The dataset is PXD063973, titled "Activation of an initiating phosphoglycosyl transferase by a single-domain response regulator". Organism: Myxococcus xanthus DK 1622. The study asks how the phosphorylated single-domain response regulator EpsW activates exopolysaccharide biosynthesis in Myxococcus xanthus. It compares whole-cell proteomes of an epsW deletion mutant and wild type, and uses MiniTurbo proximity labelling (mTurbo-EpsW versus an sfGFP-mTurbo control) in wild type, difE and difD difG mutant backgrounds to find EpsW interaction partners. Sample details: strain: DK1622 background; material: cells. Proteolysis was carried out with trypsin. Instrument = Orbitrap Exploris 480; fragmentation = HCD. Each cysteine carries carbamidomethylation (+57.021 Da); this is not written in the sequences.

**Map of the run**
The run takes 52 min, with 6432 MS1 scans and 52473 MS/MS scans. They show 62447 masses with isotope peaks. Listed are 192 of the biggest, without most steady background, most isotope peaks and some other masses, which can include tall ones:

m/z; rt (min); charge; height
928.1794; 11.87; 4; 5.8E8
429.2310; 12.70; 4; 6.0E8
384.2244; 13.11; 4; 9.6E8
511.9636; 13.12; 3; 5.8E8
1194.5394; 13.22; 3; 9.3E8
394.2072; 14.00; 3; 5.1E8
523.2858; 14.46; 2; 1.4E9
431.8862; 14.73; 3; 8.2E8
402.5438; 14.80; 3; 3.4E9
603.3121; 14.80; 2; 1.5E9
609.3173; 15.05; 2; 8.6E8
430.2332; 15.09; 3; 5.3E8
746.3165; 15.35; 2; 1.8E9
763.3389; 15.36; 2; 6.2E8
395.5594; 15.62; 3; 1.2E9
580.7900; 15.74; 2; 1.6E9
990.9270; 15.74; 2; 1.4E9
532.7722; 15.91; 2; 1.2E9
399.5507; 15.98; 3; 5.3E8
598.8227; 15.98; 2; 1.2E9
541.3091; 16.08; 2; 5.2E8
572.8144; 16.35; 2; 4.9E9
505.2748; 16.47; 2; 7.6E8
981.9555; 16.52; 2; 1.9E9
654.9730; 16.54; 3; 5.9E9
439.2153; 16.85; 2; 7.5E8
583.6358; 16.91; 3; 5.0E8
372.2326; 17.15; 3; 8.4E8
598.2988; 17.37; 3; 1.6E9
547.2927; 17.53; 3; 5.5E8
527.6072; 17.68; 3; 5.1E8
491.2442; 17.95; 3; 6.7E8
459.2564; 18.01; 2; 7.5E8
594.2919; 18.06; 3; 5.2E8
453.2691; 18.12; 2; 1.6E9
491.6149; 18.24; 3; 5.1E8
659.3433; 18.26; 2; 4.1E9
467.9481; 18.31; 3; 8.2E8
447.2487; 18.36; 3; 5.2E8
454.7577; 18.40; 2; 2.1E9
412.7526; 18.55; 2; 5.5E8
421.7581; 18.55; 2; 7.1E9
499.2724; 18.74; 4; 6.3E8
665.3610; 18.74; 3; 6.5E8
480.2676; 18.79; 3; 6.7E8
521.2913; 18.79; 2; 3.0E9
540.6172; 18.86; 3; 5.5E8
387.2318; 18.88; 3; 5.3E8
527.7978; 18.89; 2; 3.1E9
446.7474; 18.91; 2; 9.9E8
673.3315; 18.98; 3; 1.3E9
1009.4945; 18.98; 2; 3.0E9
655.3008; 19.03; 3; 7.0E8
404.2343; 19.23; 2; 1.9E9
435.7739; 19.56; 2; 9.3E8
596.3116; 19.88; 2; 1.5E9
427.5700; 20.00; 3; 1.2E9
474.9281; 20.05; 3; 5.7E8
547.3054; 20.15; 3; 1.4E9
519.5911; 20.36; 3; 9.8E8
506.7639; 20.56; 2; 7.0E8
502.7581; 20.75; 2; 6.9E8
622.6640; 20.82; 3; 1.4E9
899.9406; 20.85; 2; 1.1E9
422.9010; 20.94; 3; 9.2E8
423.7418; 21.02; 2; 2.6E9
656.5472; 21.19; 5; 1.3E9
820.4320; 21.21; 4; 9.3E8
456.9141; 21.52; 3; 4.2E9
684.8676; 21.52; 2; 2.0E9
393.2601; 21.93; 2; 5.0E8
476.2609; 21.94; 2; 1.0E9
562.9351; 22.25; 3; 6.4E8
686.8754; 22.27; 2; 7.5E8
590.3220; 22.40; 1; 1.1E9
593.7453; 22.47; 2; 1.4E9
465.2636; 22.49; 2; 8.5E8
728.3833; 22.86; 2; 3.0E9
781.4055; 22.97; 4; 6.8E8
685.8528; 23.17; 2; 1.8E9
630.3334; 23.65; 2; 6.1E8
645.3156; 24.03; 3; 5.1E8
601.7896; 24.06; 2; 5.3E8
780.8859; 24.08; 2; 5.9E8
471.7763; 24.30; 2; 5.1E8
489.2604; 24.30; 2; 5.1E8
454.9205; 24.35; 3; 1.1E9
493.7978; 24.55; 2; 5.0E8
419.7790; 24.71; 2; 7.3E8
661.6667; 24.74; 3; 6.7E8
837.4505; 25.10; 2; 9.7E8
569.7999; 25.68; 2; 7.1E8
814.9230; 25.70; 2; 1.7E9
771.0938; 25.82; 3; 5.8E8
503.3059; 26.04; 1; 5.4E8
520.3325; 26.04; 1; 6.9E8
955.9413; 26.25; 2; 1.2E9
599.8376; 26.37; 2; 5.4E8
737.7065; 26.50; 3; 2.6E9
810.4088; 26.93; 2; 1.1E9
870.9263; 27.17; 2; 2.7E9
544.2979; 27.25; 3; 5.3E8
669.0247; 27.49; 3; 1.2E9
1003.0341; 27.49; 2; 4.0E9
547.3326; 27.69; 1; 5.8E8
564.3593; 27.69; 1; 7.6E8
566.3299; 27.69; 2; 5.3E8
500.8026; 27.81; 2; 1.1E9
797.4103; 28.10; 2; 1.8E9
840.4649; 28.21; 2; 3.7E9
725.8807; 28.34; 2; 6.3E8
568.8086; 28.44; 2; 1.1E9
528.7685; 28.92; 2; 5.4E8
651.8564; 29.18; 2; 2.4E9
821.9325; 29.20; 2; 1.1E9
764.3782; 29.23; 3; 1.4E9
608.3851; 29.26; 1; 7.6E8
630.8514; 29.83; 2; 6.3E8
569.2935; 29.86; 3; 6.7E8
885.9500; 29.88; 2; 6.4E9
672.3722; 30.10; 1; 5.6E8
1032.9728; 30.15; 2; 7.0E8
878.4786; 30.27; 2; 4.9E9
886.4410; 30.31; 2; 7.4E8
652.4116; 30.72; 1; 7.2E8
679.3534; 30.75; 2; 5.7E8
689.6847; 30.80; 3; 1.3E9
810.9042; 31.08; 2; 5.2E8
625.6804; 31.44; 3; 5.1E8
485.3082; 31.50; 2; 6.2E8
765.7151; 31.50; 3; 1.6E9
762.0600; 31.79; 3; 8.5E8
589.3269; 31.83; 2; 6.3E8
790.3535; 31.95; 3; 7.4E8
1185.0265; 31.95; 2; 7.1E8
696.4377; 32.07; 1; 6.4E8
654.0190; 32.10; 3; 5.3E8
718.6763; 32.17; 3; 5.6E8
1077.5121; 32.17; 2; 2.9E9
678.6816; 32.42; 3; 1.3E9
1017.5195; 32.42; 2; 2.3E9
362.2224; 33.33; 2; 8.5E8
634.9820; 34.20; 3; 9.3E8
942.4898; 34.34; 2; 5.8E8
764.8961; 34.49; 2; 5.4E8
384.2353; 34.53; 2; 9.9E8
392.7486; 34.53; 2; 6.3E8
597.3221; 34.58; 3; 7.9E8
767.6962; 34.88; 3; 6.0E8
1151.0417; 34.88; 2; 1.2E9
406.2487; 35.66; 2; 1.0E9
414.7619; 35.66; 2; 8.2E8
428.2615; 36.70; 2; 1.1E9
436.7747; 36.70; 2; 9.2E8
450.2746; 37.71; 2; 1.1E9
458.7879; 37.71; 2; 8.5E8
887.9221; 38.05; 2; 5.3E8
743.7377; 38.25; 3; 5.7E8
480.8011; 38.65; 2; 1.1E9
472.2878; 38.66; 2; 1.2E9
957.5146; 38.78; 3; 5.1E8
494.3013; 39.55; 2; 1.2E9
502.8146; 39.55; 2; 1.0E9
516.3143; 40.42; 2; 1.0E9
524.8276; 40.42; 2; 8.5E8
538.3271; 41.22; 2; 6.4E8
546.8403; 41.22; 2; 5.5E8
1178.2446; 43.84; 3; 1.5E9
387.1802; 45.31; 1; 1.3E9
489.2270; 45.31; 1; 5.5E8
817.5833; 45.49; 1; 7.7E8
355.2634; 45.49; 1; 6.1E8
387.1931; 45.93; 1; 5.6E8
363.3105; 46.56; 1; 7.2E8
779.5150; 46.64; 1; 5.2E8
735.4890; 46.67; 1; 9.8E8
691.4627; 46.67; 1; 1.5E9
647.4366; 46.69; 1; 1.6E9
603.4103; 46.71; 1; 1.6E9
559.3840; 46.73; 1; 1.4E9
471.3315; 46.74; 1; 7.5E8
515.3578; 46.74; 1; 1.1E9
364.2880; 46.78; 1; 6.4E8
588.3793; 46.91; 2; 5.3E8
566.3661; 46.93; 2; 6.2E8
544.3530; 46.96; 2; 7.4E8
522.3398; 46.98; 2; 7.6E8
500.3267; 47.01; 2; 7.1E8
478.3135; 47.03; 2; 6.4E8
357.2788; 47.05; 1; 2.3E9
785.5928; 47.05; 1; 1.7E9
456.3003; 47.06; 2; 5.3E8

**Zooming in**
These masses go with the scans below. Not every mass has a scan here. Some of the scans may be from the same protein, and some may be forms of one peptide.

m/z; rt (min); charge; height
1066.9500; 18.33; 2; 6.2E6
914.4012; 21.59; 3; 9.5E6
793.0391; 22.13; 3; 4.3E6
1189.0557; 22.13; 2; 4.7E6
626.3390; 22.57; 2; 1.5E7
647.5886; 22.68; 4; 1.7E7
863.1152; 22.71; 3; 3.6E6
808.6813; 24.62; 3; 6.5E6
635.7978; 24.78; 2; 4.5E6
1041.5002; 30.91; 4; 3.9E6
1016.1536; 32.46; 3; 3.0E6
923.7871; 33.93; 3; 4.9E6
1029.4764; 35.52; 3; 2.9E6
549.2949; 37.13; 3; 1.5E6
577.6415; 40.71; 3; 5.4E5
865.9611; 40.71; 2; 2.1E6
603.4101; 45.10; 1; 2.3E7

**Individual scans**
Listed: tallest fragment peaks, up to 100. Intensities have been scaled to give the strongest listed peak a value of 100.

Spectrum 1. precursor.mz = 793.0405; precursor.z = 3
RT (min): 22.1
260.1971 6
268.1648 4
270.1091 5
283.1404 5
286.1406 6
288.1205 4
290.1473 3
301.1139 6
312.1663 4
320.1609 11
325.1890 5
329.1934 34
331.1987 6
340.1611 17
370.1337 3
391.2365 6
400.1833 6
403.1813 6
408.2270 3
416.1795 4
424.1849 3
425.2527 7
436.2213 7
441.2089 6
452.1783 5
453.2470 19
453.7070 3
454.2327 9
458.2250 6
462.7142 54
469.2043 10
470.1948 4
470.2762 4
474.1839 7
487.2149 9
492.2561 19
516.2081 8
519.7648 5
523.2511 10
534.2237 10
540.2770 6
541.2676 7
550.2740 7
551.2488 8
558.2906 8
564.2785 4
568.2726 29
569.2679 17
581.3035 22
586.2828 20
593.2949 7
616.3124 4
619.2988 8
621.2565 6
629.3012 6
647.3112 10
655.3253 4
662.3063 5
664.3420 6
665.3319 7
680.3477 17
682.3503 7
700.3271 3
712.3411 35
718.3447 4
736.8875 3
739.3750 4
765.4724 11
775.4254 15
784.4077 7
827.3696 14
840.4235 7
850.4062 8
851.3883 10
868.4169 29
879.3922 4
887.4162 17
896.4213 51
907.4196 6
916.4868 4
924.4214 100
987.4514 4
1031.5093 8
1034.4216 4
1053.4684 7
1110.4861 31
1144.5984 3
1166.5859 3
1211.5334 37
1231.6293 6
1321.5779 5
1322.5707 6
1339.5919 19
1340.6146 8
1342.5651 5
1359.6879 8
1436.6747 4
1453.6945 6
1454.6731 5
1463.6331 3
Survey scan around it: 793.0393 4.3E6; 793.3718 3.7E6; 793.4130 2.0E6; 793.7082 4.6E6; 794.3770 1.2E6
Interpretation: VGENSVPGANIQTGEPDGYYPGR
Est. probability: 99%
Annotated peaks:
| m/z | ion |
|---|---|
| 270.1091 | int(PDG) |
| 286.1406 | b_3 |
| 288.1205 | int(TGE) |
| 301.1139 | int(GEN) |
| 312.1663 | y_3-NH3 |
| 325.1890 | int(VPGA) |
| 329.1934 | y_3 |
| 340.1611 | int(PGAN) |
| 400.1833 | b_4 |
| 416.1795 | int(QTGE) |
| 424.1849 | int(YYP) |
| 453.2470 | int(PGANI) |
| 453.7070 | y_8-H2O++ |
| 462.7142 | y_8++ |
| 469.2043 | b_5-H2O |
| 487.2149 | b_5 |
| 492.2561 | y_4 |
| 558.2906 | a_6 |
| 568.2726 | b_6-H2O |
| 581.3035 | int(PGANIQ) |
| 586.2828 | b_6 |
| 655.3253 | y_5 |
| 665.3319 | b_7-H2O |
| 712.3411 | y_6 |
| 827.3696 | y_7 |
| 887.4162 | y_17-H2O++ |
| 896.4213 | y_17++ |
| 907.4196 | b_10-H2O |
| 924.4214 | y_8 |
| 1053.4684 | y_9 |
| 1110.4861 | y_10 |
| 1166.5859 | b_12 |
| 1211.5334 | y_11 |
| 1321.5779 | y_12-H2O |
| 1322.5707 | y_12-NH3 |
| 1339.5919 | y_12 |
| 1436.6747 | b_15-NH3 |
| 1453.6945 | b_15 |

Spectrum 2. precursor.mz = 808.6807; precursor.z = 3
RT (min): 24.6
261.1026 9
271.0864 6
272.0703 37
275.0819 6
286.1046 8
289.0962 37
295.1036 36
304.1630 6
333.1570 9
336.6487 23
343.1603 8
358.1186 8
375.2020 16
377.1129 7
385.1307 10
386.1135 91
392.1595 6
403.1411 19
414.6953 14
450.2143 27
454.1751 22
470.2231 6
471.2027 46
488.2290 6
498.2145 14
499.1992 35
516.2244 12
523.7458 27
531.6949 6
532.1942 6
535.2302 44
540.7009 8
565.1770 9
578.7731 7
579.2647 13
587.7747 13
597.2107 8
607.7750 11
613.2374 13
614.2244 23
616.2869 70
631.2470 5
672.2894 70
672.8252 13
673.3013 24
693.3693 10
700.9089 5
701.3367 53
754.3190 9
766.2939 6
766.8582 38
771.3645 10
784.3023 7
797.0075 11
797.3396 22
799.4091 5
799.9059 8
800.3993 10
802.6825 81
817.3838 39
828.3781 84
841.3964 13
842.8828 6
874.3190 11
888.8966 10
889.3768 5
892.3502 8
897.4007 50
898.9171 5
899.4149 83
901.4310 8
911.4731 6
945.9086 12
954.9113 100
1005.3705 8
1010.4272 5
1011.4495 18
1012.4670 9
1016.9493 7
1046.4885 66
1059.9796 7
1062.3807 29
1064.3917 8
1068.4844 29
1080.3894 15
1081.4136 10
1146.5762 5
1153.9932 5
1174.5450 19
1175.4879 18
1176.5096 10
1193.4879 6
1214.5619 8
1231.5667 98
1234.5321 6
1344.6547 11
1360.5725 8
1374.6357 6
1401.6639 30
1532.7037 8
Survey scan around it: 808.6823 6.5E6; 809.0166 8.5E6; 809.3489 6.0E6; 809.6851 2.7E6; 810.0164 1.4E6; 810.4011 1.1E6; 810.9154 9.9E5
Interpretation: QCNIDCTMGIGQFAGVHCAER
Est. probability: 99%
Annotated peaks:
| m/z | ion |
|---|---|
| 261.1026 | a_2 |
| 271.0864 | b_2-H2O |
| 272.0703 | b_2-NH3 |
| 275.0819 | int(CN) |
| 289.0962 | b_2 |
| 304.1630 | y_2 |
| 333.1570 | int(GQF) |
| 336.6487 | y_5++ |
| 343.1603 | int(NID) |
| 375.2020 | y_3 |
| 377.1129 | int(DCT) |
| 385.1307 | b_3-H2O |
| 386.1135 | b_3-NH3 |
| 403.1411 | b_3 |
| 414.6953 | y_7++ |
| 450.2143 | y_8++ |
| 488.2290 | a_4 |
| 498.2145 | b_4-H2O |
| 499.1992 | b_4-NH3 |
| 516.2244 | b_4 |
| 523.7458 | y_9++ |
| 535.2302 | y_4 |
| 578.7731 | y_10-H2O++ |
| 579.2647 | y_10-NH3++ |
| 587.7747 | y_10++ |
| 607.7750 | y_11-NH3++ |
| 613.2374 | b_5-H2O |
| 614.2244 | b_5-NH3 |
| 616.2869 | y_11++ |
| 631.2470 | b_5 |
| 672.2894 | y_5 |
| 672.8252 | y_12++ |
| 701.3367 | y_13++ |
| 754.3190 | y_6-NH3 |
| 766.8582 | y_14++ |
| 771.3645 | y_6 |
| 802.6825 | prec-H2O+++ |
| 817.3838 | y_15++ |
| 828.3781 | y_7 |
| 874.3190 | b_7-H2O |
| 888.8966 | y_16-NH3++ |
| 897.4007 | y_16++ |
| 899.4149 | y_8 |
| 945.9086 | y_17-H2O++ |
| 954.9113 | y_17++ |
| 1005.3705 | b_8-H2O |
| 1011.4495 | y_18++ |
| 1046.4885 | y_9 |
| 1059.9796 | y_19-NH3++ |
| 1062.3807 | b_9-H2O |
| 1068.4844 | y_19++ |
| 1080.3894 | b_9 |
| 1174.5450 | y_10 |
| 1193.4879 | b_10 |
| 1231.5667 | y_11 |
| 1344.6547 | y_12 |
| 1401.6639 | y_13 |
| 1532.7037 | y_14 |

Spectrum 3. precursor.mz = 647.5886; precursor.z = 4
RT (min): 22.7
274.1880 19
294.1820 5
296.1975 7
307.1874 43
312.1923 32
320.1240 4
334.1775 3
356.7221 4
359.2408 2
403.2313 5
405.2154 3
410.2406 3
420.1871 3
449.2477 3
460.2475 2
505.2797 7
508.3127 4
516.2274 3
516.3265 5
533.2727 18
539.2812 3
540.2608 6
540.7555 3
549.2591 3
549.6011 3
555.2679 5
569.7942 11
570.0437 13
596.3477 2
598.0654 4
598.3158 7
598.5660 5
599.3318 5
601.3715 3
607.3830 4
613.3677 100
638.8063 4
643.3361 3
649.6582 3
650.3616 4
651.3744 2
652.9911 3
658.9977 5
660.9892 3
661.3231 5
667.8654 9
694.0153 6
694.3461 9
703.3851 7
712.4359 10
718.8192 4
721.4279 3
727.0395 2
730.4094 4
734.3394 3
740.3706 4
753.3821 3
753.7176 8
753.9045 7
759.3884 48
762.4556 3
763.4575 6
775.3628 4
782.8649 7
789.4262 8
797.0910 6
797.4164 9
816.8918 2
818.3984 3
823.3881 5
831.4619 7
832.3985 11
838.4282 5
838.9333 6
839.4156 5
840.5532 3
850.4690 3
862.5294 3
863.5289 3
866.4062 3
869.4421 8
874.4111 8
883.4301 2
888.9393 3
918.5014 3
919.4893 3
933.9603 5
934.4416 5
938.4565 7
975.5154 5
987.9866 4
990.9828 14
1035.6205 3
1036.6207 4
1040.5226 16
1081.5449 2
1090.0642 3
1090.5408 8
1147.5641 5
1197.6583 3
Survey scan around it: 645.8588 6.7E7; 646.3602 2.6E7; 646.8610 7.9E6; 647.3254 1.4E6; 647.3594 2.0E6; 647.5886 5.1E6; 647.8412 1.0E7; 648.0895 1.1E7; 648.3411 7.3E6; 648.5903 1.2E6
Interpretation: TPLPVVNECATAHGGQDKVPLEVR
Est. probability: 99%
Annotated peaks:
| m/z | ion |
|---|---|
| 274.1880 | y_2 |
| 294.1820 | b_3-H2O |
| 296.1975 | int(PVV) |
| 307.1874 | y_5++ |
| 312.1923 | b_3 |
| 356.7221 | y_6++ |
| 403.2313 | y_3 |
| 410.2406 | int(PVVN) |
| 508.3127 | b_5 |
| 539.2812 | int(PVVNE) |
| 569.7942 | y_21++++ |
| 570.0437 | y_21++++ iso1 |
| 596.3477 | y_5-NH3 |
| 598.0654 | y_22++++ |
| 598.3158 | y_22++++ iso1 |
| 598.5660 | y_22++++ iso2 |
| 599.3318 | y_11++ |
| 607.3830 | b_6 |
| 613.3677 | y_5 |
| 643.3361 | prec-NH3++++ |
| 658.9977 | b_19+++ |
| 660.9892 | y_18+++ |
| 661.3231 | y_18+++ iso1 |
| 667.8654 | y_12++ |
| 694.0153 | y_19+++ |
| 694.3461 | y_19+++ iso1 |
| 703.3851 | y_13++ |
| 712.4359 | y_6 |
| 721.4279 | b_7 |
| 727.0395 | y_20+++ |
| 753.9045 | y_14++ |
| 759.3884 | y_21+++ |
| 789.4262 | y_15++ |
| 797.0910 | y_22+++ |
| 816.8918 | b_16++ |
| 850.4690 | b_8 |
| 869.4421 | y_16++ |
| 874.4111 | b_17++ |
| 933.9603 | y_17++ |
| 938.4565 | b_18++ |
| 987.9866 | b_19++ |
| 990.9828 | y_18++ |
| 1040.5226 | y_19++ |
| 1081.5449 | b_10 |
| 1090.0642 | y_20++ |
| 1197.6583 | y_11 |

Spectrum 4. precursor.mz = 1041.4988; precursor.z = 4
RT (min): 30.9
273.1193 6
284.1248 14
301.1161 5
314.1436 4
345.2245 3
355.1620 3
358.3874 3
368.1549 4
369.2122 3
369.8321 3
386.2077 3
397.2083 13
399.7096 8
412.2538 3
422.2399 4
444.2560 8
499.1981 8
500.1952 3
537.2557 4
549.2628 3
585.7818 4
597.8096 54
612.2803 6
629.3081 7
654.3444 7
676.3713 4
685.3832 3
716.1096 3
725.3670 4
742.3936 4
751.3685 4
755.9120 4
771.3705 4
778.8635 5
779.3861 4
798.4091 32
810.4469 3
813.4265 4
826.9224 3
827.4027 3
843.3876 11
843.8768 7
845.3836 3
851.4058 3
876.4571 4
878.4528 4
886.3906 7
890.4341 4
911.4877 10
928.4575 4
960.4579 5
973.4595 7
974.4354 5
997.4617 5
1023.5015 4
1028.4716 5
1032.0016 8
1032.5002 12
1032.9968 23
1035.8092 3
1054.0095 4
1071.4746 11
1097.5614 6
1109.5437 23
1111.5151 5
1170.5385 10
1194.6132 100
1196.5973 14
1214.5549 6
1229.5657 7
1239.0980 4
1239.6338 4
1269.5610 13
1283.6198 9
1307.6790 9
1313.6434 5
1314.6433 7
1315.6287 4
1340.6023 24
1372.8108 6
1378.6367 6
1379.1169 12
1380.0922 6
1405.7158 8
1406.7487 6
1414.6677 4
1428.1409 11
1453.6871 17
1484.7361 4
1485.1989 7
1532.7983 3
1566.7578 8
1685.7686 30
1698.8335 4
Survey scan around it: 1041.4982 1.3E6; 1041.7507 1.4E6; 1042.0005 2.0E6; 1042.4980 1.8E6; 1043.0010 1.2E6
Interpretation: SGQLYGDAHVWVQDEPPQVDYADGQVIPGELPQEPATR via the M+1 peak
Est. probability: 85%
Annotated peaks:
| m/z | ion |
|---|---|
| 273.1193 | b_3 |
| 284.1248 | int(PGE) |
| 301.1161 | int(DGQ) |
| 355.1620 | int(PQE) |
| 386.2077 | b_4 |
| 397.2083 | int(IPGE) |
| 399.7096 | y_7++ |
| 422.2399 | int(PPQV) |
| 444.2560 | y_4 |
| 549.2628 | b_5 |
| 597.8096 | y_11++ |
| 654.3444 | y_12++ |
| 778.8635 | b_14++ |
| 798.4091 | y_7 |
| 843.3876 | b_15++ |
| 911.4877 | y_8 |
| 1023.5015 | y_9-NH3 |
| 1028.4716 | b_10 |
| 1054.0095 | b_19++ |
| 1097.5614 | y_10 |
| 1111.5151 | b_20++ |
| 1194.6132 | y_11 |
| 1214.5549 | b_11 |
| 1239.0980 | y_23++ |
| 1307.6790 | y_12 |
| 1313.6434 | b_12 |
| 1314.6433 | b_12 iso1 |
| 1378.6367 | b_25++ |
| 1406.7487 | y_13 |
| 1428.1409 | b_26++ |
| 1685.7686 | b_15 |

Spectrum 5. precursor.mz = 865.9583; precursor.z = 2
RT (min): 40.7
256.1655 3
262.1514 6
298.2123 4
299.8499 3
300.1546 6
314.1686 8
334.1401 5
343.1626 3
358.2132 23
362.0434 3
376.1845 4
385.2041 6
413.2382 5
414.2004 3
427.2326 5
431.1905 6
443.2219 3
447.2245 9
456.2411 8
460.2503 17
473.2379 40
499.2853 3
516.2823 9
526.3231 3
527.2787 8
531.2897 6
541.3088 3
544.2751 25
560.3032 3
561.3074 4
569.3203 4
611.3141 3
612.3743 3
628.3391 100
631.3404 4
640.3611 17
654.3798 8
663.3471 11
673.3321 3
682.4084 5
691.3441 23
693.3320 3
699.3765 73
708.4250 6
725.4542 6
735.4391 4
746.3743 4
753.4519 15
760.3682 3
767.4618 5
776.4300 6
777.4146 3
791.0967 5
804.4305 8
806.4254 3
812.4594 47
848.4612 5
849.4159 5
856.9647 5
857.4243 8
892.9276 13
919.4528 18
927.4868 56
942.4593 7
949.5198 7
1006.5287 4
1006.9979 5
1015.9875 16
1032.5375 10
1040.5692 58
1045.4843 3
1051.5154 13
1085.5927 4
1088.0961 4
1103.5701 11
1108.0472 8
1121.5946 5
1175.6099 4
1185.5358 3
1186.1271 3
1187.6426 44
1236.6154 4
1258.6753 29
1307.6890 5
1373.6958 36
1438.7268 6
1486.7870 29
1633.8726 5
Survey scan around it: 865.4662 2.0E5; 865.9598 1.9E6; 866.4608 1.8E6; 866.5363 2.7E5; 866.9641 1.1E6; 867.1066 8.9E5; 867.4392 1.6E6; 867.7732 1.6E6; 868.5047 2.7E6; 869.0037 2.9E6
Interpretation: PFLDAFLDLAPAPTSR
Est. probability: 90%
Annotated peaks:
| m/z | ion |
|---|---|
| 262.1514 | y_2 |
| 300.1546 | int(LDA) |
| 334.1401 | int(DAF) |
| 358.2132 | b_3 |
| 376.1845 | int(FLD) |
| 413.2382 | int(LDLA) |
| 443.2219 | y_4-NH3 |
| 447.2245 | int(FLDA) |
| 460.2503 | y_4 |
| 473.2379 | b_4 |
| 516.2823 | a_5 |
| 531.2897 | y_5 |
| 544.2751 | b_5 |
| 611.3141 | y_6-NH3 |
| 628.3391 | y_6 |
| 663.3471 | a_6 |
| 673.3321 | b_6-H2O |
| 691.3441 | b_6 |
| 699.3765 | y_7 |
| 776.4300 | a_7 |
| 804.4305 | b_7 |
| 812.4594 | y_8 |
| 919.4528 | b_8 |
| 927.4868 | y_9 |
| 1032.5375 | b_9 |
| 1040.5692 | y_10 |
| 1103.5701 | b_10 |
| 1187.6426 | y_11 |
| 1258.6753 | y_12 |
| 1373.6958 | y_13 |
| 1486.7870 | y_14 |

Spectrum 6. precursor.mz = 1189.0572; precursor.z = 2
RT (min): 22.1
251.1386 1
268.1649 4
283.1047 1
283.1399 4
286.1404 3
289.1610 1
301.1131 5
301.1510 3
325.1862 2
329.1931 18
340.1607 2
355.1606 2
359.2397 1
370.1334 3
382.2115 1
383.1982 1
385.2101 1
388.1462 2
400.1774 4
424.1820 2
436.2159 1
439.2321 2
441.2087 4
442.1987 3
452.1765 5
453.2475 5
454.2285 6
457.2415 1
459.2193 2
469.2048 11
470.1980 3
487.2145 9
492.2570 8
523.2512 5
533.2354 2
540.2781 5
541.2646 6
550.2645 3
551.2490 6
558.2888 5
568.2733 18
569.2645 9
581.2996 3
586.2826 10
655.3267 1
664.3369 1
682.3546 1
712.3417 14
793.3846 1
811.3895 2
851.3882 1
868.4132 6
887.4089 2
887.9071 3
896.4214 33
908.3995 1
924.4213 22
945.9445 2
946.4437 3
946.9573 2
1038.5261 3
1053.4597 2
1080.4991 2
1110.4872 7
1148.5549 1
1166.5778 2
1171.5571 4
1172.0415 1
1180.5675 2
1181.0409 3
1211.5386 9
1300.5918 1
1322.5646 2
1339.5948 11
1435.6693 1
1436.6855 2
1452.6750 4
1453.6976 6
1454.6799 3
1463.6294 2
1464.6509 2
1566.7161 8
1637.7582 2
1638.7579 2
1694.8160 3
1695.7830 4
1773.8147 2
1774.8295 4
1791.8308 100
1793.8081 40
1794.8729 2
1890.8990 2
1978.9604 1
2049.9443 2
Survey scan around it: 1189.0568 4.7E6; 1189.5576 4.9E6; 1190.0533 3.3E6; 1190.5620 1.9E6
Same neutral mass as scan 1, at another charge and at about the same time. Shared peaks include that scan's y_5, y_6, y_8, y_9, y_10, y_11, y_12 and y_17++.
Interpretation: VGENSVPGANIQTGEPDGYYPGR
Est. probability: 99%
Annotated peaks:
| m/z | ion |
|---|---|
| 283.1047 | int(GEN-H2O) |
| 283.1399 | int(NSV-H2O) |
| 286.1404 | b_3 |
| 301.1131 | int(GEN) |
| 301.1510 | int(NSV) |
| 325.1862 | int(VPGA) |
| 329.1931 | y_3 |
| 340.1607 | int(PGAN) |
| 388.1462 | int(GENS) |
| 400.1774 | b_4 |
| 453.2475 | int(PGANI) |
| 457.2415 | int(NIQT) |
| 459.2193 | a_5 |
| 469.2048 | b_5-H2O |
| 487.2145 | b_5 |
| 492.2570 | y_4 |
| 558.2888 | a_6 |
| 568.2733 | b_6-H2O |
| 569.2645 | b_6-NH3 |
| 586.2826 | b_6 |
| 655.3267 | y_5 |
| 712.3417 | y_6 |
| 793.3846 | b_9-H2O |
| 811.3895 | b_9 |
| 887.4089 | y_17-H2O++ |
| 887.9071 | y_17-NH3++ |
| 896.4214 | y_17++ |
| 908.3995 | b_10-NH3 |
| 924.4213 | y_8 |
| 945.9445 | y_18++ |
| 946.4437 | y_18++ iso1 |
| 1038.5261 | b_11 |
| 1053.4597 | y_9 |
| 1110.4872 | y_10 |
| 1166.5778 | b_12 |
| 1211.5386 | y_11 |
| 1322.5646 | y_12-NH3 |
| 1339.5948 | y_12 |
| 1435.6693 | b_15-H2O |
| 1452.6750 | y_13 |
| 1453.6976 | b_15 |
| 1566.7161 | y_14 |
| 1637.7582 | y_15 |
| 1638.7579 | y_15 iso1 |
| 1773.8147 | y_17-H2O |
| 1791.8308 | y_17 |
| 1890.8990 | y_18 |

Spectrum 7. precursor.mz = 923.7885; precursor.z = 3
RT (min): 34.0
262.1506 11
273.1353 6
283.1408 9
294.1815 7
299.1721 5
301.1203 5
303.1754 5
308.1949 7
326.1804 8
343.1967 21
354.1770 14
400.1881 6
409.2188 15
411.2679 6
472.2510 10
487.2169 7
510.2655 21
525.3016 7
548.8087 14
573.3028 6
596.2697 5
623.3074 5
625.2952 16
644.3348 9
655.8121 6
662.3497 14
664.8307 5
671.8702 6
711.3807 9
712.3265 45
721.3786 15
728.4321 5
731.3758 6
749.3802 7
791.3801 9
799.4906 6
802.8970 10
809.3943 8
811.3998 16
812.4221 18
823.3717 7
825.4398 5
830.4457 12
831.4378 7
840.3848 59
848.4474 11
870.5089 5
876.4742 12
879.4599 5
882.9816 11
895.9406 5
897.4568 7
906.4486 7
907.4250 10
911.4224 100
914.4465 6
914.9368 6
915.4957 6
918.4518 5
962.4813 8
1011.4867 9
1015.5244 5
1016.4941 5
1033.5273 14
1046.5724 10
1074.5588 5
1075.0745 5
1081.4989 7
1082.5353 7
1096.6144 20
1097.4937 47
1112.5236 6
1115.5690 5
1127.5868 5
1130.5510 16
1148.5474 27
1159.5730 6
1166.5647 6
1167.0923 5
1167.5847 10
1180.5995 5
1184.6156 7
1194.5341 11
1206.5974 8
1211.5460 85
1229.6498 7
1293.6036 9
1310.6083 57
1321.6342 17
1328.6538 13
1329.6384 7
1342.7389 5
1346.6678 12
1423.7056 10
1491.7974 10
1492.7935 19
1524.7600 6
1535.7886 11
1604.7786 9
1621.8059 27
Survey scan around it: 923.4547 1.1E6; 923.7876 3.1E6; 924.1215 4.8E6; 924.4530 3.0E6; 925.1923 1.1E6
Interpretation: IQTFTASVNADPTIVNWAQSDTFSR
Est. probability: 99%
Annotated peaks:
| m/z | ion |
|---|---|
| 262.1506 | y_2 |
| 343.1967 | b_3 |
| 409.2188 | y_3 |
| 472.2510 | b_4-H2O |
| 510.2655 | y_4 |
| 525.3016 | int(PTIVN) |
| 573.3028 | b_5-H2O |
| 625.2952 | y_5 |
| 644.3348 | b_6-H2O |
| 655.8121 | y_11++ |
| 662.3497 | b_6 |
| 711.3807 | int(PTIVNW) |
| 712.3265 | y_6 |
| 731.3758 | b_7-H2O |
| 749.3802 | b_7 |
| 802.8970 | y_14-NH3++ |
| 811.3998 | y_14++ |
| 823.3717 | y_7-NH3 |
| 830.4457 | b_8-H2O |
| 831.4378 | b_8-NH3 |
| 840.3848 | y_7 |
| 848.4474 | b_8 |
| 911.4224 | y_8 |
| 962.4813 | b_9 |
| 1015.5244 | b_10-H2O |
| 1016.4941 | b_10-NH3 |
| 1033.5273 | b_10 |
| 1081.4989 | y_20-NH3++ |
| 1097.4937 | y_9 |
| 1130.5510 | b_11-H2O |
| 1148.5474 | b_11 |
| 1194.5341 | y_10-NH3 |
| 1211.5460 | y_10 |
| 1293.6036 | y_11-NH3 |
| 1310.6083 | y_11 |
| 1328.6538 | y_24++ |
| 1329.6384 | b_13-NH3 |
| 1346.6678 | b_13 |
| 1423.7056 | y_12 |
| 1524.7600 | y_13 |
| 1604.7786 | y_14-NH3 |
| 1621.8059 | y_14 |

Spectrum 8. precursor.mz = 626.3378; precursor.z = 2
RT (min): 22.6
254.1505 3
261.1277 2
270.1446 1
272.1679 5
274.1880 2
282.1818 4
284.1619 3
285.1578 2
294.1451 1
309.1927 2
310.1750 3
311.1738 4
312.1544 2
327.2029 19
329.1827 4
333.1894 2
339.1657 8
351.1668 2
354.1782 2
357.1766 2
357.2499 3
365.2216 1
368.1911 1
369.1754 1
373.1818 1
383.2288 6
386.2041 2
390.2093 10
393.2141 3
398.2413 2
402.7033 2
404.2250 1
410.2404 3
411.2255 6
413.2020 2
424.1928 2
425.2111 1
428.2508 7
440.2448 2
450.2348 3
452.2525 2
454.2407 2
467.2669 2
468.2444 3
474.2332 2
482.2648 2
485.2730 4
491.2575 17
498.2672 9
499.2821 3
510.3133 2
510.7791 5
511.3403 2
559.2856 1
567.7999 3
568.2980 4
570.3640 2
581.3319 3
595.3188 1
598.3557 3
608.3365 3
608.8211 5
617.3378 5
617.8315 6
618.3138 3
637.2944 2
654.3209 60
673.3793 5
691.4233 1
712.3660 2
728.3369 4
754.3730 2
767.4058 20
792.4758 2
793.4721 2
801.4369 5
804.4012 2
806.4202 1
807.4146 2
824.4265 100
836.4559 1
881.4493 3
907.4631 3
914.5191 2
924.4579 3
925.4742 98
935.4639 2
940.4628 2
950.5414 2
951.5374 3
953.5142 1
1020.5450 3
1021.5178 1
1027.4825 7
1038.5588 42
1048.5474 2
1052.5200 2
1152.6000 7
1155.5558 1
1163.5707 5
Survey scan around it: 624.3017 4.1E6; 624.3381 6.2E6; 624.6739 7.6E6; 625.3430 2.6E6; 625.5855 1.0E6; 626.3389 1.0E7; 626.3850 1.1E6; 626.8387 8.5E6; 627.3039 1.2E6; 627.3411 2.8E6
Interpretation: VNLTGIYTGGTR
Est. probability: 99%
Annotated peaks:
| m/z | ion |
|---|---|
| 309.1927 | b_3-H2O |
| 310.1750 | b_3-NH3 |
| 311.1738 | int(NLT-H2O) |
| 327.2029 | b_3 |
| 329.1827 | int(NLT) |
| 333.1894 | y_3 |
| 373.1818 | y_4-NH3 |
| 386.2041 | int(NLTG) |
| 390.2093 | y_4 |
| 410.2404 | b_4-H2O |
| 411.2255 | b_4-NH3 |
| 428.2508 | b_4 |
| 468.2444 | b_5-NH3 |
| 474.2332 | y_5-NH3 |
| 485.2730 | b_5 |
| 491.2575 | y_5 |
| 510.7791 | y_10-H2O++ |
| 567.7999 | y_11-H2O++ |
| 568.2980 | y_11-H2O++ iso1 |
| 570.3640 | a_6 |
| 581.3319 | b_6-NH3 |
| 598.3557 | b_6 |
| 617.3378 | prec-H2O++ |
| 617.8315 | prec-NH3++ |
| 637.2944 | y_6-NH3 |
| 654.3209 | y_6 |
| 767.4058 | y_7 |
| 806.4202 | y_8-H2O |
| 824.4265 | y_8 |
| 907.4631 | y_9-H2O |
| 925.4742 | y_9 |
| 1020.5450 | y_10-H2O |
| 1038.5588 | y_10 |
| 1152.6000 | y_11 |
Probably mixed in: YAEHAGVPVQIVDPEPR (3+), giving y_4 498.2672, y_6 712.3660, b_7 728.3369, b_9 924.4579, b_10 1052.5200

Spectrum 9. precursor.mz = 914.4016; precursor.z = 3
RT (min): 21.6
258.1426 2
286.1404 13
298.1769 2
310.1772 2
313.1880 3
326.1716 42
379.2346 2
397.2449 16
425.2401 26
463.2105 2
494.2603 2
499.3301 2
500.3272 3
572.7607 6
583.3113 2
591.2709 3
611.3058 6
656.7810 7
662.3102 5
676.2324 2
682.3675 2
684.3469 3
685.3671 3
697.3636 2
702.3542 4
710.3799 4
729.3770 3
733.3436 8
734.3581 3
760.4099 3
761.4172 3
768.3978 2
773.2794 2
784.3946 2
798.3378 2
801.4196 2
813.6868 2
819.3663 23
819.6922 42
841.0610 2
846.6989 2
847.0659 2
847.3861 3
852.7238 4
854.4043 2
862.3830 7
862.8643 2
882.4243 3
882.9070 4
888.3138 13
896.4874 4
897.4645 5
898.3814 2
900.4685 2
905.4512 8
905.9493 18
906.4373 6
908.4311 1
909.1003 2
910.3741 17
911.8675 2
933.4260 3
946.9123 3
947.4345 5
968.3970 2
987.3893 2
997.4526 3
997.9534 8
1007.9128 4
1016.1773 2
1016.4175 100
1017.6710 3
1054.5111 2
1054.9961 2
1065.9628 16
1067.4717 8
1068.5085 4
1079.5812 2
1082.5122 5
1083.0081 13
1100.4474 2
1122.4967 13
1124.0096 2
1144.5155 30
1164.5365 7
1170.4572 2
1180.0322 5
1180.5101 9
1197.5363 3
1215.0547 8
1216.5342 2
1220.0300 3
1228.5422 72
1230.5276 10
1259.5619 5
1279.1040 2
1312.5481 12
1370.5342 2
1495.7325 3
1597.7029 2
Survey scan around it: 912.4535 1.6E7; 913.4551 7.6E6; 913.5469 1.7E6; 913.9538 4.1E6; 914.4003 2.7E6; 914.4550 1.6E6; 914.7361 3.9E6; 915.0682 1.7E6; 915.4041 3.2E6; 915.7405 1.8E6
Interpretation: DAVPDLVPDCREDDPNAEAAQQCR
Est. probability: 99%
Annotated peaks:
| m/z | ion |
|---|---|
| 258.1426 | a_3 |
| 286.1404 | b_3 |
| 326.1716 | int(PDL) |
| 425.2401 | int(VPDL) |
| 463.2105 | y_3 |
| 572.7607 | y_10++ |
| 583.3113 | a_6 |
| 591.2709 | y_4 |
| 611.3058 | b_6 |
| 662.3102 | y_5 |
| 710.3799 | b_7 |
| 733.3436 | y_6 |
| 819.3663 | y_21+++ |
| 862.3830 | y_7 |
| 910.3741 | y_15++ |
| 933.4260 | y_8 |
| 1007.9128 | y_17-NH3++ |
| 1016.4175 | y_17++ |
| 1065.9628 | y_18++ |
| 1067.4717 | b_20-NH3++ |
| 1122.4967 | y_19++ |
| 1144.5155 | y_10 |
| 1220.0300 | y_21-NH3++ |
| 1228.5422 | y_21++ |
| 1259.5619 | y_11 |
| 1597.7029 | b_14 |

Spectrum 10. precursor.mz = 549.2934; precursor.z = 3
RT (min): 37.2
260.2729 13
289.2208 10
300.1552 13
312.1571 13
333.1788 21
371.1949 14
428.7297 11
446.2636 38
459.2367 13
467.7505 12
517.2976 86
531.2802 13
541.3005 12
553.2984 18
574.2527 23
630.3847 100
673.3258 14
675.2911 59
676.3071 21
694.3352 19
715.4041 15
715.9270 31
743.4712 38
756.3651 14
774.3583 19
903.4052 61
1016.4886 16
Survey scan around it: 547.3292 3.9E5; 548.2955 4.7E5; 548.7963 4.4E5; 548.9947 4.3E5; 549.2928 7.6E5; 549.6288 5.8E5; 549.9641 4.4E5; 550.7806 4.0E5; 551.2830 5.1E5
Interpretation: TPVDFDVEILALDAK
Est. probability: 99%
Annotated peaks:
| m/z | ion |
|---|---|
| 300.1552 | int(ALD) |
| 312.1571 | int(PVD) |
| 333.1788 | y_3 |
| 371.1949 | int(ALDA) |
| 446.2636 | y_4 |
| 517.2976 | y_5 |
| 574.2527 | int(PVDFD) |
| 630.3847 | y_6 |
| 675.2911 | b_6 |
| 743.4712 | y_7 |
| 756.3651 | b_7-H2O |
| 774.3583 | b_7 |
| 903.4052 | b_8 |
| 1016.4886 | b_9 |

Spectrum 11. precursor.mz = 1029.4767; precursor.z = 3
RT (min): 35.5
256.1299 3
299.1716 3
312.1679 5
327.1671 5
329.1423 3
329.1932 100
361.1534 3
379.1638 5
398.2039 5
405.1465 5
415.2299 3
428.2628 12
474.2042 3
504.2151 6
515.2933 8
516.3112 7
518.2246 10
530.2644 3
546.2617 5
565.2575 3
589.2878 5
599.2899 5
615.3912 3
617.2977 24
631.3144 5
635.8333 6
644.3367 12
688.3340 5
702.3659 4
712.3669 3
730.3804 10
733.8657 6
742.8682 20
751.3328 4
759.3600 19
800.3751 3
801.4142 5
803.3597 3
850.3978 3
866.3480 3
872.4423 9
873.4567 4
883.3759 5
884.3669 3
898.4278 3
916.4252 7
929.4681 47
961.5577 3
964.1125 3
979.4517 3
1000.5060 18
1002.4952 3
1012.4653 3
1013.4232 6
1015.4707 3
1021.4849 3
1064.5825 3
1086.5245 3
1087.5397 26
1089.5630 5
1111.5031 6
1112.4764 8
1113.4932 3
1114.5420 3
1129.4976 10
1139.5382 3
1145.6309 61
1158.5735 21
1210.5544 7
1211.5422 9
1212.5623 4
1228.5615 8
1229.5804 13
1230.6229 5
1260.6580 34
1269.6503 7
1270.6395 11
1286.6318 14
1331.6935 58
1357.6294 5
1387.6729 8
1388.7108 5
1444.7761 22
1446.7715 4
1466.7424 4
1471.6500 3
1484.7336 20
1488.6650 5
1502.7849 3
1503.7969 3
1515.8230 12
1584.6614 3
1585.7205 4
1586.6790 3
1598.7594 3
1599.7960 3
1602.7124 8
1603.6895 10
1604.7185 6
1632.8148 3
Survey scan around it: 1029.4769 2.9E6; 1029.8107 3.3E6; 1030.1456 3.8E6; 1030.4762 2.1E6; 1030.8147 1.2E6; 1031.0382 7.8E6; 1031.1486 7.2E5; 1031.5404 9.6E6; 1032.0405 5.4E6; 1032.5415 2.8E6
Interpretation: NTYN[+0.9840]GFGQFVVEMNPTGAASAGLDESVPGR
Est. probability: 90%
Annotated peaks:
| m/z | ion |
|---|---|
| 256.1299 | int(PTG) |
| 312.1679 | y_3-NH3 |
| 327.1671 | int(PTGA) |
| 329.1932 | y_3 |
| 361.1534 | b_3-H2O |
| 379.1638 | b_3 |
| 398.2039 | int(PTGAA) |
| 428.2628 | y_4 |
| 474.2042 | int(VEMN) |
| 515.2933 | y_5 |
| 644.3367 | y_6 |
| 733.8657 | y_16-H2O++ |
| 742.8682 | y_16++ |
| 759.3600 | y_7 |
| 872.4423 | y_8 |
| 929.4681 | y_9 |
| 979.4517 | y_20++ |
| 1000.5060 | y_10 |
| 1087.5397 | y_11 |
| 1111.5031 | b_10-H2O |
| 1112.4764 | b_10-NH3 |
| 1129.4976 | b_10 |
| 1158.5735 | y_12 |
| 1210.5544 | b_11-H2O |
| 1211.5422 | b_11-NH3 |
| 1228.5615 | b_11 |
| 1286.6318 | y_14 |
| 1357.6294 | b_12 |
| 1387.6729 | y_15 |
| 1466.7424 | y_16-H2O |
| 1484.7336 | y_16 |
| 1488.6650 | b_13 |
| 1584.6614 | b_14-H2O |
| 1598.7594 | y_17 |
| 1602.7124 | b_14 |

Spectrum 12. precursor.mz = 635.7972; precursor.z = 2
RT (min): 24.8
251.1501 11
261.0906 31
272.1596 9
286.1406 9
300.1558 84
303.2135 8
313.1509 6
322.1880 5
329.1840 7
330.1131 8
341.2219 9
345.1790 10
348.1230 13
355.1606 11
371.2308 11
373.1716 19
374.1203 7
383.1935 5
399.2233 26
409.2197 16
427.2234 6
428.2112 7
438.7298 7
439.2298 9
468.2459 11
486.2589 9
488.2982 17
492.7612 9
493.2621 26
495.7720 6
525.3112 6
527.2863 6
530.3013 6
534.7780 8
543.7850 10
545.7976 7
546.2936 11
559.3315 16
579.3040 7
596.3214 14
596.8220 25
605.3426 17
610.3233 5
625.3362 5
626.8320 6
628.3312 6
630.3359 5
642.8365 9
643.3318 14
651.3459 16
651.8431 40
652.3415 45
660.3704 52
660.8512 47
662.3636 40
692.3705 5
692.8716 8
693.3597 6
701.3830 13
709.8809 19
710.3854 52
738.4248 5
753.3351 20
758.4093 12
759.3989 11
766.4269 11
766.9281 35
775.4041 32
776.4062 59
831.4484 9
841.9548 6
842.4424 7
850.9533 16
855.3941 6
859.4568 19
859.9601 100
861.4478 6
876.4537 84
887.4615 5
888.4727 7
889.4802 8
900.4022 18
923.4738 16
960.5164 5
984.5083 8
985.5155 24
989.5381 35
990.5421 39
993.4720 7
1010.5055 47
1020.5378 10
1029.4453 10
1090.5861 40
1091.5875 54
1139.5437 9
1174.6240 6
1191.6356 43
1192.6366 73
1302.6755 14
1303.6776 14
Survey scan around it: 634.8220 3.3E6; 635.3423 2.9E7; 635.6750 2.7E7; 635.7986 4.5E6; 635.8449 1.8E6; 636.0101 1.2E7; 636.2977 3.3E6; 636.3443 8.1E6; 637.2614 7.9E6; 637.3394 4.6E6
Interpretation: MESFNGPVSFR
Est. probability: 90%
Annotated peaks:
| m/z | ion |
|---|---|
| 261.0906 | b_2 |
| 322.1880 | y_2 |
| 330.1131 | b_3-H2O |
| 348.1230 | b_3 |
| 409.2197 | y_3 |
| 605.3426 | y_5 |
| 662.3636 | y_6 |
| 776.4062 | y_7 |
| 923.4738 | y_8 |
| 993.4720 | y_9-NH3 |
| 1010.5055 | y_9 |
| 1139.5437 | y_10 |

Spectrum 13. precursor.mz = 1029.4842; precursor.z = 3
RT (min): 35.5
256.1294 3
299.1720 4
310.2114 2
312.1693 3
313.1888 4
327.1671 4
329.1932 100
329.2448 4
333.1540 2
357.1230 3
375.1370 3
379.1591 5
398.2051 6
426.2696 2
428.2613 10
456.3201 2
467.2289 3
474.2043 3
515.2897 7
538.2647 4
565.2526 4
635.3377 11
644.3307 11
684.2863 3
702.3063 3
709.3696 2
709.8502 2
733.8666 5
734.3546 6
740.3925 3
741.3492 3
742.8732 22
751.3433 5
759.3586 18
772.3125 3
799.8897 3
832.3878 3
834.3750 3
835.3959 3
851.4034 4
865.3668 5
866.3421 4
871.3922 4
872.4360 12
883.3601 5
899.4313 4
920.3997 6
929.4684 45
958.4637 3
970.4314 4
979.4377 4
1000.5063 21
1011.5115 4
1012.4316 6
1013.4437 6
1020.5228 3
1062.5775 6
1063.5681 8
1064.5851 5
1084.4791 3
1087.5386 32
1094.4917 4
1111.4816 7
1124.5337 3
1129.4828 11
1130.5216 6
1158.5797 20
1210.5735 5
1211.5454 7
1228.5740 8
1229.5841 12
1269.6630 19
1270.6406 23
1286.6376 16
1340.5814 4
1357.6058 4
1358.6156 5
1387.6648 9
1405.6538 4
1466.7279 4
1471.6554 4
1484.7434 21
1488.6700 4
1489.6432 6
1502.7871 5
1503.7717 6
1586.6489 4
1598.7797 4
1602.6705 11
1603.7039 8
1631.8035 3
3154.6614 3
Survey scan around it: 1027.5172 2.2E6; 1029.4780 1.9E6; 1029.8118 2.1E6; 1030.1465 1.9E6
The same precursor as scan 11 and at about the same time. The peaks in common include that scan's y_10, y_11, y_12, y_14, y_15, y_16, y_16++ and y_17.
Interpretation: NTYN[+0.9840]GFGQFVVEMNPTGAASAGLDESVPGR
Est. probability: 85%
Annotated peaks:
| m/z | ion |
|---|---|
| 256.1294 | int(PTG) |
| 312.1693 | y_3-NH3 |
| 327.1671 | int(PTGA) |
| 329.1932 | y_3 |
| 333.1540 | int(FGQ) |
| 379.1591 | b_3 |
| 398.2051 | int(PTGAA) |
| 428.2613 | y_4 |
| 474.2043 | int(VEMN) |
| 515.2897 | y_5 |
| 644.3307 | y_6 |
| 733.8666 | y_16-H2O++ |
| 734.3546 | y_16-NH3++ |
| 741.3492 | y_7-H2O |
| 742.8732 | y_16++ |
| 759.3586 | y_7 |
| 799.8897 | y_17++ |
| 866.3421 | b_8-NH3 |
| 872.4360 | y_8 |
| 883.3601 | b_8 |
| 929.4684 | y_9 |
| 1000.5063 | y_10 |
| 1012.4316 | b_9-H2O |
| 1013.4437 | b_9-H2O iso1 |
| 1087.5386 | y_11 |
| 1111.4816 | b_10-H2O |
| 1129.4828 | b_10 |
| 1158.5797 | y_12 |
| 1210.5735 | b_11-H2O |
| 1211.5454 | b_11-NH3 |
| 1228.5740 | b_11 |
| 1286.6376 | y_14 |
| 1340.5814 | b_12-NH3 |
| 1357.6058 | b_12 |
| 1358.6156 | b_12 iso1 |
| 1387.6648 | y_15 |
| 1466.7279 | y_16-H2O |
| 1484.7434 | y_16 |
| 1488.6700 | b_13 |
| 1598.7797 | y_17 |
| 1602.6705 | b_14 |

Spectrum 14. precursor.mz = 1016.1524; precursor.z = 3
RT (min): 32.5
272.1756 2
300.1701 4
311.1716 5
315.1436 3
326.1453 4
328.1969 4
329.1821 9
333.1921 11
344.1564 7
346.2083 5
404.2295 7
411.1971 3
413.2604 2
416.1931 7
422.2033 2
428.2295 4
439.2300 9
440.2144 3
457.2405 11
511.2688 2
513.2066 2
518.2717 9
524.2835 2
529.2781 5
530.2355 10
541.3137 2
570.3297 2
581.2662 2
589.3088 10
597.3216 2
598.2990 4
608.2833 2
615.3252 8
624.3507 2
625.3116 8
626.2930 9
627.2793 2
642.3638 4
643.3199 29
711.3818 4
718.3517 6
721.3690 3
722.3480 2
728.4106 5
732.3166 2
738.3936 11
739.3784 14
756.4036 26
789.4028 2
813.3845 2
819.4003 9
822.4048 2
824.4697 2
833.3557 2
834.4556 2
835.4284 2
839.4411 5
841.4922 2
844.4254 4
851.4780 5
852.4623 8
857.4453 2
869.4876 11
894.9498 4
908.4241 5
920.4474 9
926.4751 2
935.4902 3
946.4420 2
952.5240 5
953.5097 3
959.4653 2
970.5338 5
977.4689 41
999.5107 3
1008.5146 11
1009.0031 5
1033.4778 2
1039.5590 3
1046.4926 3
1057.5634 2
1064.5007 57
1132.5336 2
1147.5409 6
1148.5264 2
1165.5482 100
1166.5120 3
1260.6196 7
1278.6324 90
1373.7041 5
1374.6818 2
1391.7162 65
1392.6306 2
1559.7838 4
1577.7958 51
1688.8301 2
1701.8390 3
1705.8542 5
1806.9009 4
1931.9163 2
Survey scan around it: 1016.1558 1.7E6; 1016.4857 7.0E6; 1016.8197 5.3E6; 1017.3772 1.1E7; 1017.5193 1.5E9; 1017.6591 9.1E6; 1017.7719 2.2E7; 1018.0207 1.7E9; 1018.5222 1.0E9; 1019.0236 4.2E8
Interpretation: no reliable match

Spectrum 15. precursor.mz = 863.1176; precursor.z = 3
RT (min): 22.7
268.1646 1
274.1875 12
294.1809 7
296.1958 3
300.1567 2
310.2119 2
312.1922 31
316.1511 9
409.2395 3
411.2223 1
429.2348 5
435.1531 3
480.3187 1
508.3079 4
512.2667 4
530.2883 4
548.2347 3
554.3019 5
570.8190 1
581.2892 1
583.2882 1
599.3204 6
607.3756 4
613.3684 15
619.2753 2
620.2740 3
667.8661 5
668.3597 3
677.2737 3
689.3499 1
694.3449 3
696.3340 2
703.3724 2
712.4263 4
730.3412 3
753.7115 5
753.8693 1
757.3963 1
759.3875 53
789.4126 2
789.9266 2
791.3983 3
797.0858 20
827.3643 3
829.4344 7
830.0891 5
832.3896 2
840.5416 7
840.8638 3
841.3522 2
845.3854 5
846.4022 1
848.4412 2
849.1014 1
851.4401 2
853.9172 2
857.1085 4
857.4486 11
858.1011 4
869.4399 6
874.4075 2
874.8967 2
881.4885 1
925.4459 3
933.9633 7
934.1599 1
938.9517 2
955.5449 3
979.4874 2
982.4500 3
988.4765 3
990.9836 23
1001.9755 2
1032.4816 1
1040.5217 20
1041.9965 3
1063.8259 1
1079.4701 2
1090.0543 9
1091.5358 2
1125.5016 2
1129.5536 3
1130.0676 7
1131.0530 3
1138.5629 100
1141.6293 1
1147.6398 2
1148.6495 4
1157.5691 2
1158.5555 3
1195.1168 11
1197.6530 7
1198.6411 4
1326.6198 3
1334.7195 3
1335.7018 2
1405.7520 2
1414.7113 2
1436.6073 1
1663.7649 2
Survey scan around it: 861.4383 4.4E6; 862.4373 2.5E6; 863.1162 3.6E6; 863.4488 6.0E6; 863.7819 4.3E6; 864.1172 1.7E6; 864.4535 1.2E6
The same neutral mass as scan 3, at another charge and at about the same time. Recurring here: that scan's y_15++, y_16++, y_17++, y_18++, y_19++, y_20++, y_21+++ and y_22+++.
Interpretation: TPLPVVNECATAHGGQDKVPLEVR
Est. probability: 99%
Annotated peaks:
| m/z | ion |
|---|---|
| 274.1875 | y_2 |
| 294.1809 | b_3-H2O |
| 296.1958 | int(PVV) |
| 310.2119 | int(LPV) |
| 312.1922 | b_3 |
| 409.2395 | b_4 |
| 480.3187 | a_5 |
| 508.3079 | b_5 |
| 570.8190 | y_10++ |
| 607.3756 | b_6 |
| 613.3684 | y_5 |
| 667.8661 | y_12++ |
| 703.3724 | y_13++ |
| 712.4263 | y_6 |
| 759.3875 | y_21+++ |
| 789.4126 | y_15++ |
| 797.0858 | y_22+++ |
| 829.4344 | y_23+++ |
| 840.5416 | y_7 |
| 857.1085 | prec-H2O+++ |
| 857.4486 | prec-NH3+++ |
| 869.4399 | y_16++ |
| 874.4075 | b_17++ |
| 925.4459 | y_17-NH3++ |
| 933.9633 | y_17++ |
| 955.5449 | y_8 |
| 979.4874 | b_19-NH3++ |
| 982.4500 | y_18-NH3++ |
| 990.9836 | y_18++ |
| 1040.5217 | y_19++ |
| 1090.0543 | y_20++ |
| 1129.5536 | y_21-H2O++ |
| 1130.0676 | y_21-NH3++ |
| 1138.5629 | y_21++ |
| 1157.5691 | b_22++ |
| 1195.1168 | y_22++ |
| 1197.6530 | y_11 |
| 1334.7195 | y_12 |
| 1405.7520 | y_13 |

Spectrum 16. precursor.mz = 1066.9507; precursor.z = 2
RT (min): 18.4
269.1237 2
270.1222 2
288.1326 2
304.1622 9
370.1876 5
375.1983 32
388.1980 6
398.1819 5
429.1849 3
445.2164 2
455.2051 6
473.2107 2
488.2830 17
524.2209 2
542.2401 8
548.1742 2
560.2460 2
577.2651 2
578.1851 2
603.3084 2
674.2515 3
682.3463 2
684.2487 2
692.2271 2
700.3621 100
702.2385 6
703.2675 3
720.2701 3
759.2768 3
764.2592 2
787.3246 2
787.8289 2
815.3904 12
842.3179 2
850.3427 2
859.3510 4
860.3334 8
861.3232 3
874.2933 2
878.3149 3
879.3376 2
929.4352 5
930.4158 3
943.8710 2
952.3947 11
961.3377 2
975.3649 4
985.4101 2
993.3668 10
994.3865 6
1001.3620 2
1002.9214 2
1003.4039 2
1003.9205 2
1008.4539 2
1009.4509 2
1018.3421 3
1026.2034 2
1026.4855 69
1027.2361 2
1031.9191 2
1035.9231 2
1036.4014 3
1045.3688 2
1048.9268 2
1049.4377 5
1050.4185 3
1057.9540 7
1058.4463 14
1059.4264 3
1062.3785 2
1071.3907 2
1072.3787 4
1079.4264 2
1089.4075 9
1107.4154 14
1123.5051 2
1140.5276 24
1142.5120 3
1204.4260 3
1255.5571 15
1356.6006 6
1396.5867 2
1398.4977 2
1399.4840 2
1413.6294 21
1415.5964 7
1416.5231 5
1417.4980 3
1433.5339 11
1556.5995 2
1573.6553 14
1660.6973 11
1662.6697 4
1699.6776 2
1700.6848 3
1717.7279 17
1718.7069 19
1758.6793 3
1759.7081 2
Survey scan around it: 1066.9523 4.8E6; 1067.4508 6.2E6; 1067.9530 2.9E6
Interpretation: AGTWGSCGTDNPNDPDIAER
Est. probability: 99%
Annotated peaks:
| m/z | ion |
|---|---|
| 270.1222 | int(TW-H2O) |
| 288.1326 | int(TW) |
| 304.1622 | y_2 |
| 375.1983 | y_3 |
| 398.1819 | b_4-H2O |
| 445.2164 | a_5 |
| 455.2051 | b_5-H2O |
| 473.2107 | b_5 |
| 488.2830 | y_4 |
| 542.2401 | b_6-H2O |
| 560.2460 | b_6 |
| 603.3084 | y_5 |
| 682.3463 | y_6-H2O |
| 700.3621 | y_6 |
| 720.2701 | b_7 |
| 759.2768 | b_8-H2O |
| 787.3246 | y_14++ |
| 787.8289 | y_14++ iso1 |
| 815.3904 | y_7 |
| 850.3427 | y_16-H2O++ |
| 859.3510 | y_16++ |
| 860.3334 | b_9-H2O |
| 929.4352 | y_8 |
| 943.8710 | y_17-NH3++ |
| 952.3947 | y_17++ |
| 975.3649 | b_10-H2O |
| 993.3668 | b_10 |
| 1002.9214 | y_18++ |
| 1009.4509 | y_9-NH3 |
| 1026.4855 | y_9 |
| 1057.9540 | prec-H2O++ |
| 1058.4463 | prec-NH3++ |
| 1079.4264 | a_11 |
| 1089.4075 | b_11-H2O |
| 1107.4154 | b_11 |
| 1123.5051 | y_10-NH3 |
| 1140.5276 | y_10 |
| 1255.5571 | y_11 |
| 1356.6006 | y_12 |
| 1396.5867 | y_13-NH3 |
| 1413.6294 | y_13 |
| 1416.5231 | b_14-NH3 |
| 1433.5339 | b_14 |
| 1573.6553 | y_14 |
| 1660.6973 | y_15 |
| 1699.6776 | y_16-H2O |
| 1700.6848 | y_16-NH3 |
| 1717.7279 | y_16 |
| 1758.6793 | b_17 |

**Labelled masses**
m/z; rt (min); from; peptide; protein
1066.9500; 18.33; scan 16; AGTWGSCGTDNPNDPDIAER; Lipoprotein (Q1D8Z4)
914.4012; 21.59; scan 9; DAVPDLVPDCREDDPNAEAAQQCR; Lipoprotein (Q1D8Z4)
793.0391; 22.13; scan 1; VGENSVPGANIQTGEPDGYYPGR; Lipoprotein (Q1D8Z4)
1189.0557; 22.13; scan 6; VGENSVPGANIQTGEPDGYYPGR; Lipoprotein (Q1D8Z4)
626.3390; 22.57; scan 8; VNLTGIYTGGTR; Lipoprotein (Q1D8Z4)
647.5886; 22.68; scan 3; TPLPVVNECATAHGGQDKVPLEVR; Lipoprotein (Q1D8Z4)
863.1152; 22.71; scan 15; TPLPVVNECATAHGGQDKVPLEVR; Lipoprotein (Q1D8Z4)
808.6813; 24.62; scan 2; QCNIDCTMGIGQFAGVHCAER; Lipoprotein (Q1D8Z4)
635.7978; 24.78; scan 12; MESFNGPVSFR; Lipoprotein (Q1D8Z4)
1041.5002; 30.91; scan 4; SGQLYGDAHVWVQDEPPQVDYADGQVIPGELPQEPATR via the M+1 peak; Lipoprotein (Q1D8Z4)
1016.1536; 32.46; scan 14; unknown; -
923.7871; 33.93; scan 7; IQTFTASVNADPTIVNWAQSDTFSR; Lipoprotein (Q1D8Z4)
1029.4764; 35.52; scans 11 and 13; NTYN[+0.9840]GFGQFVVEMNPTGAASAGLDESVPGR; Lipoprotein (Q1D8Z4)
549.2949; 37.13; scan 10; TPVDFDVEILALDAK; Lipoprotein (Q1D8Z4)
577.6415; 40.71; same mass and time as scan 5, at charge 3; PFLDAFLDLAPAPTSR; prfC
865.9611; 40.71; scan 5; PFLDAFLDLAPAPTSR; prfC
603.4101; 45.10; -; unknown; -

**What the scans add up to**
- Scans 1, 2, 3, 4, 6, 7, 8, 9, 10, 11, 12, 13, 15 and 16: 11 peptides of Lipoprotein (MXAN_2660, Q1D8Z4). These scans cover residues 31-66, 78-92, 96-106, 134-171, 257-279, 413-508 and 580-603 of its 656 residues.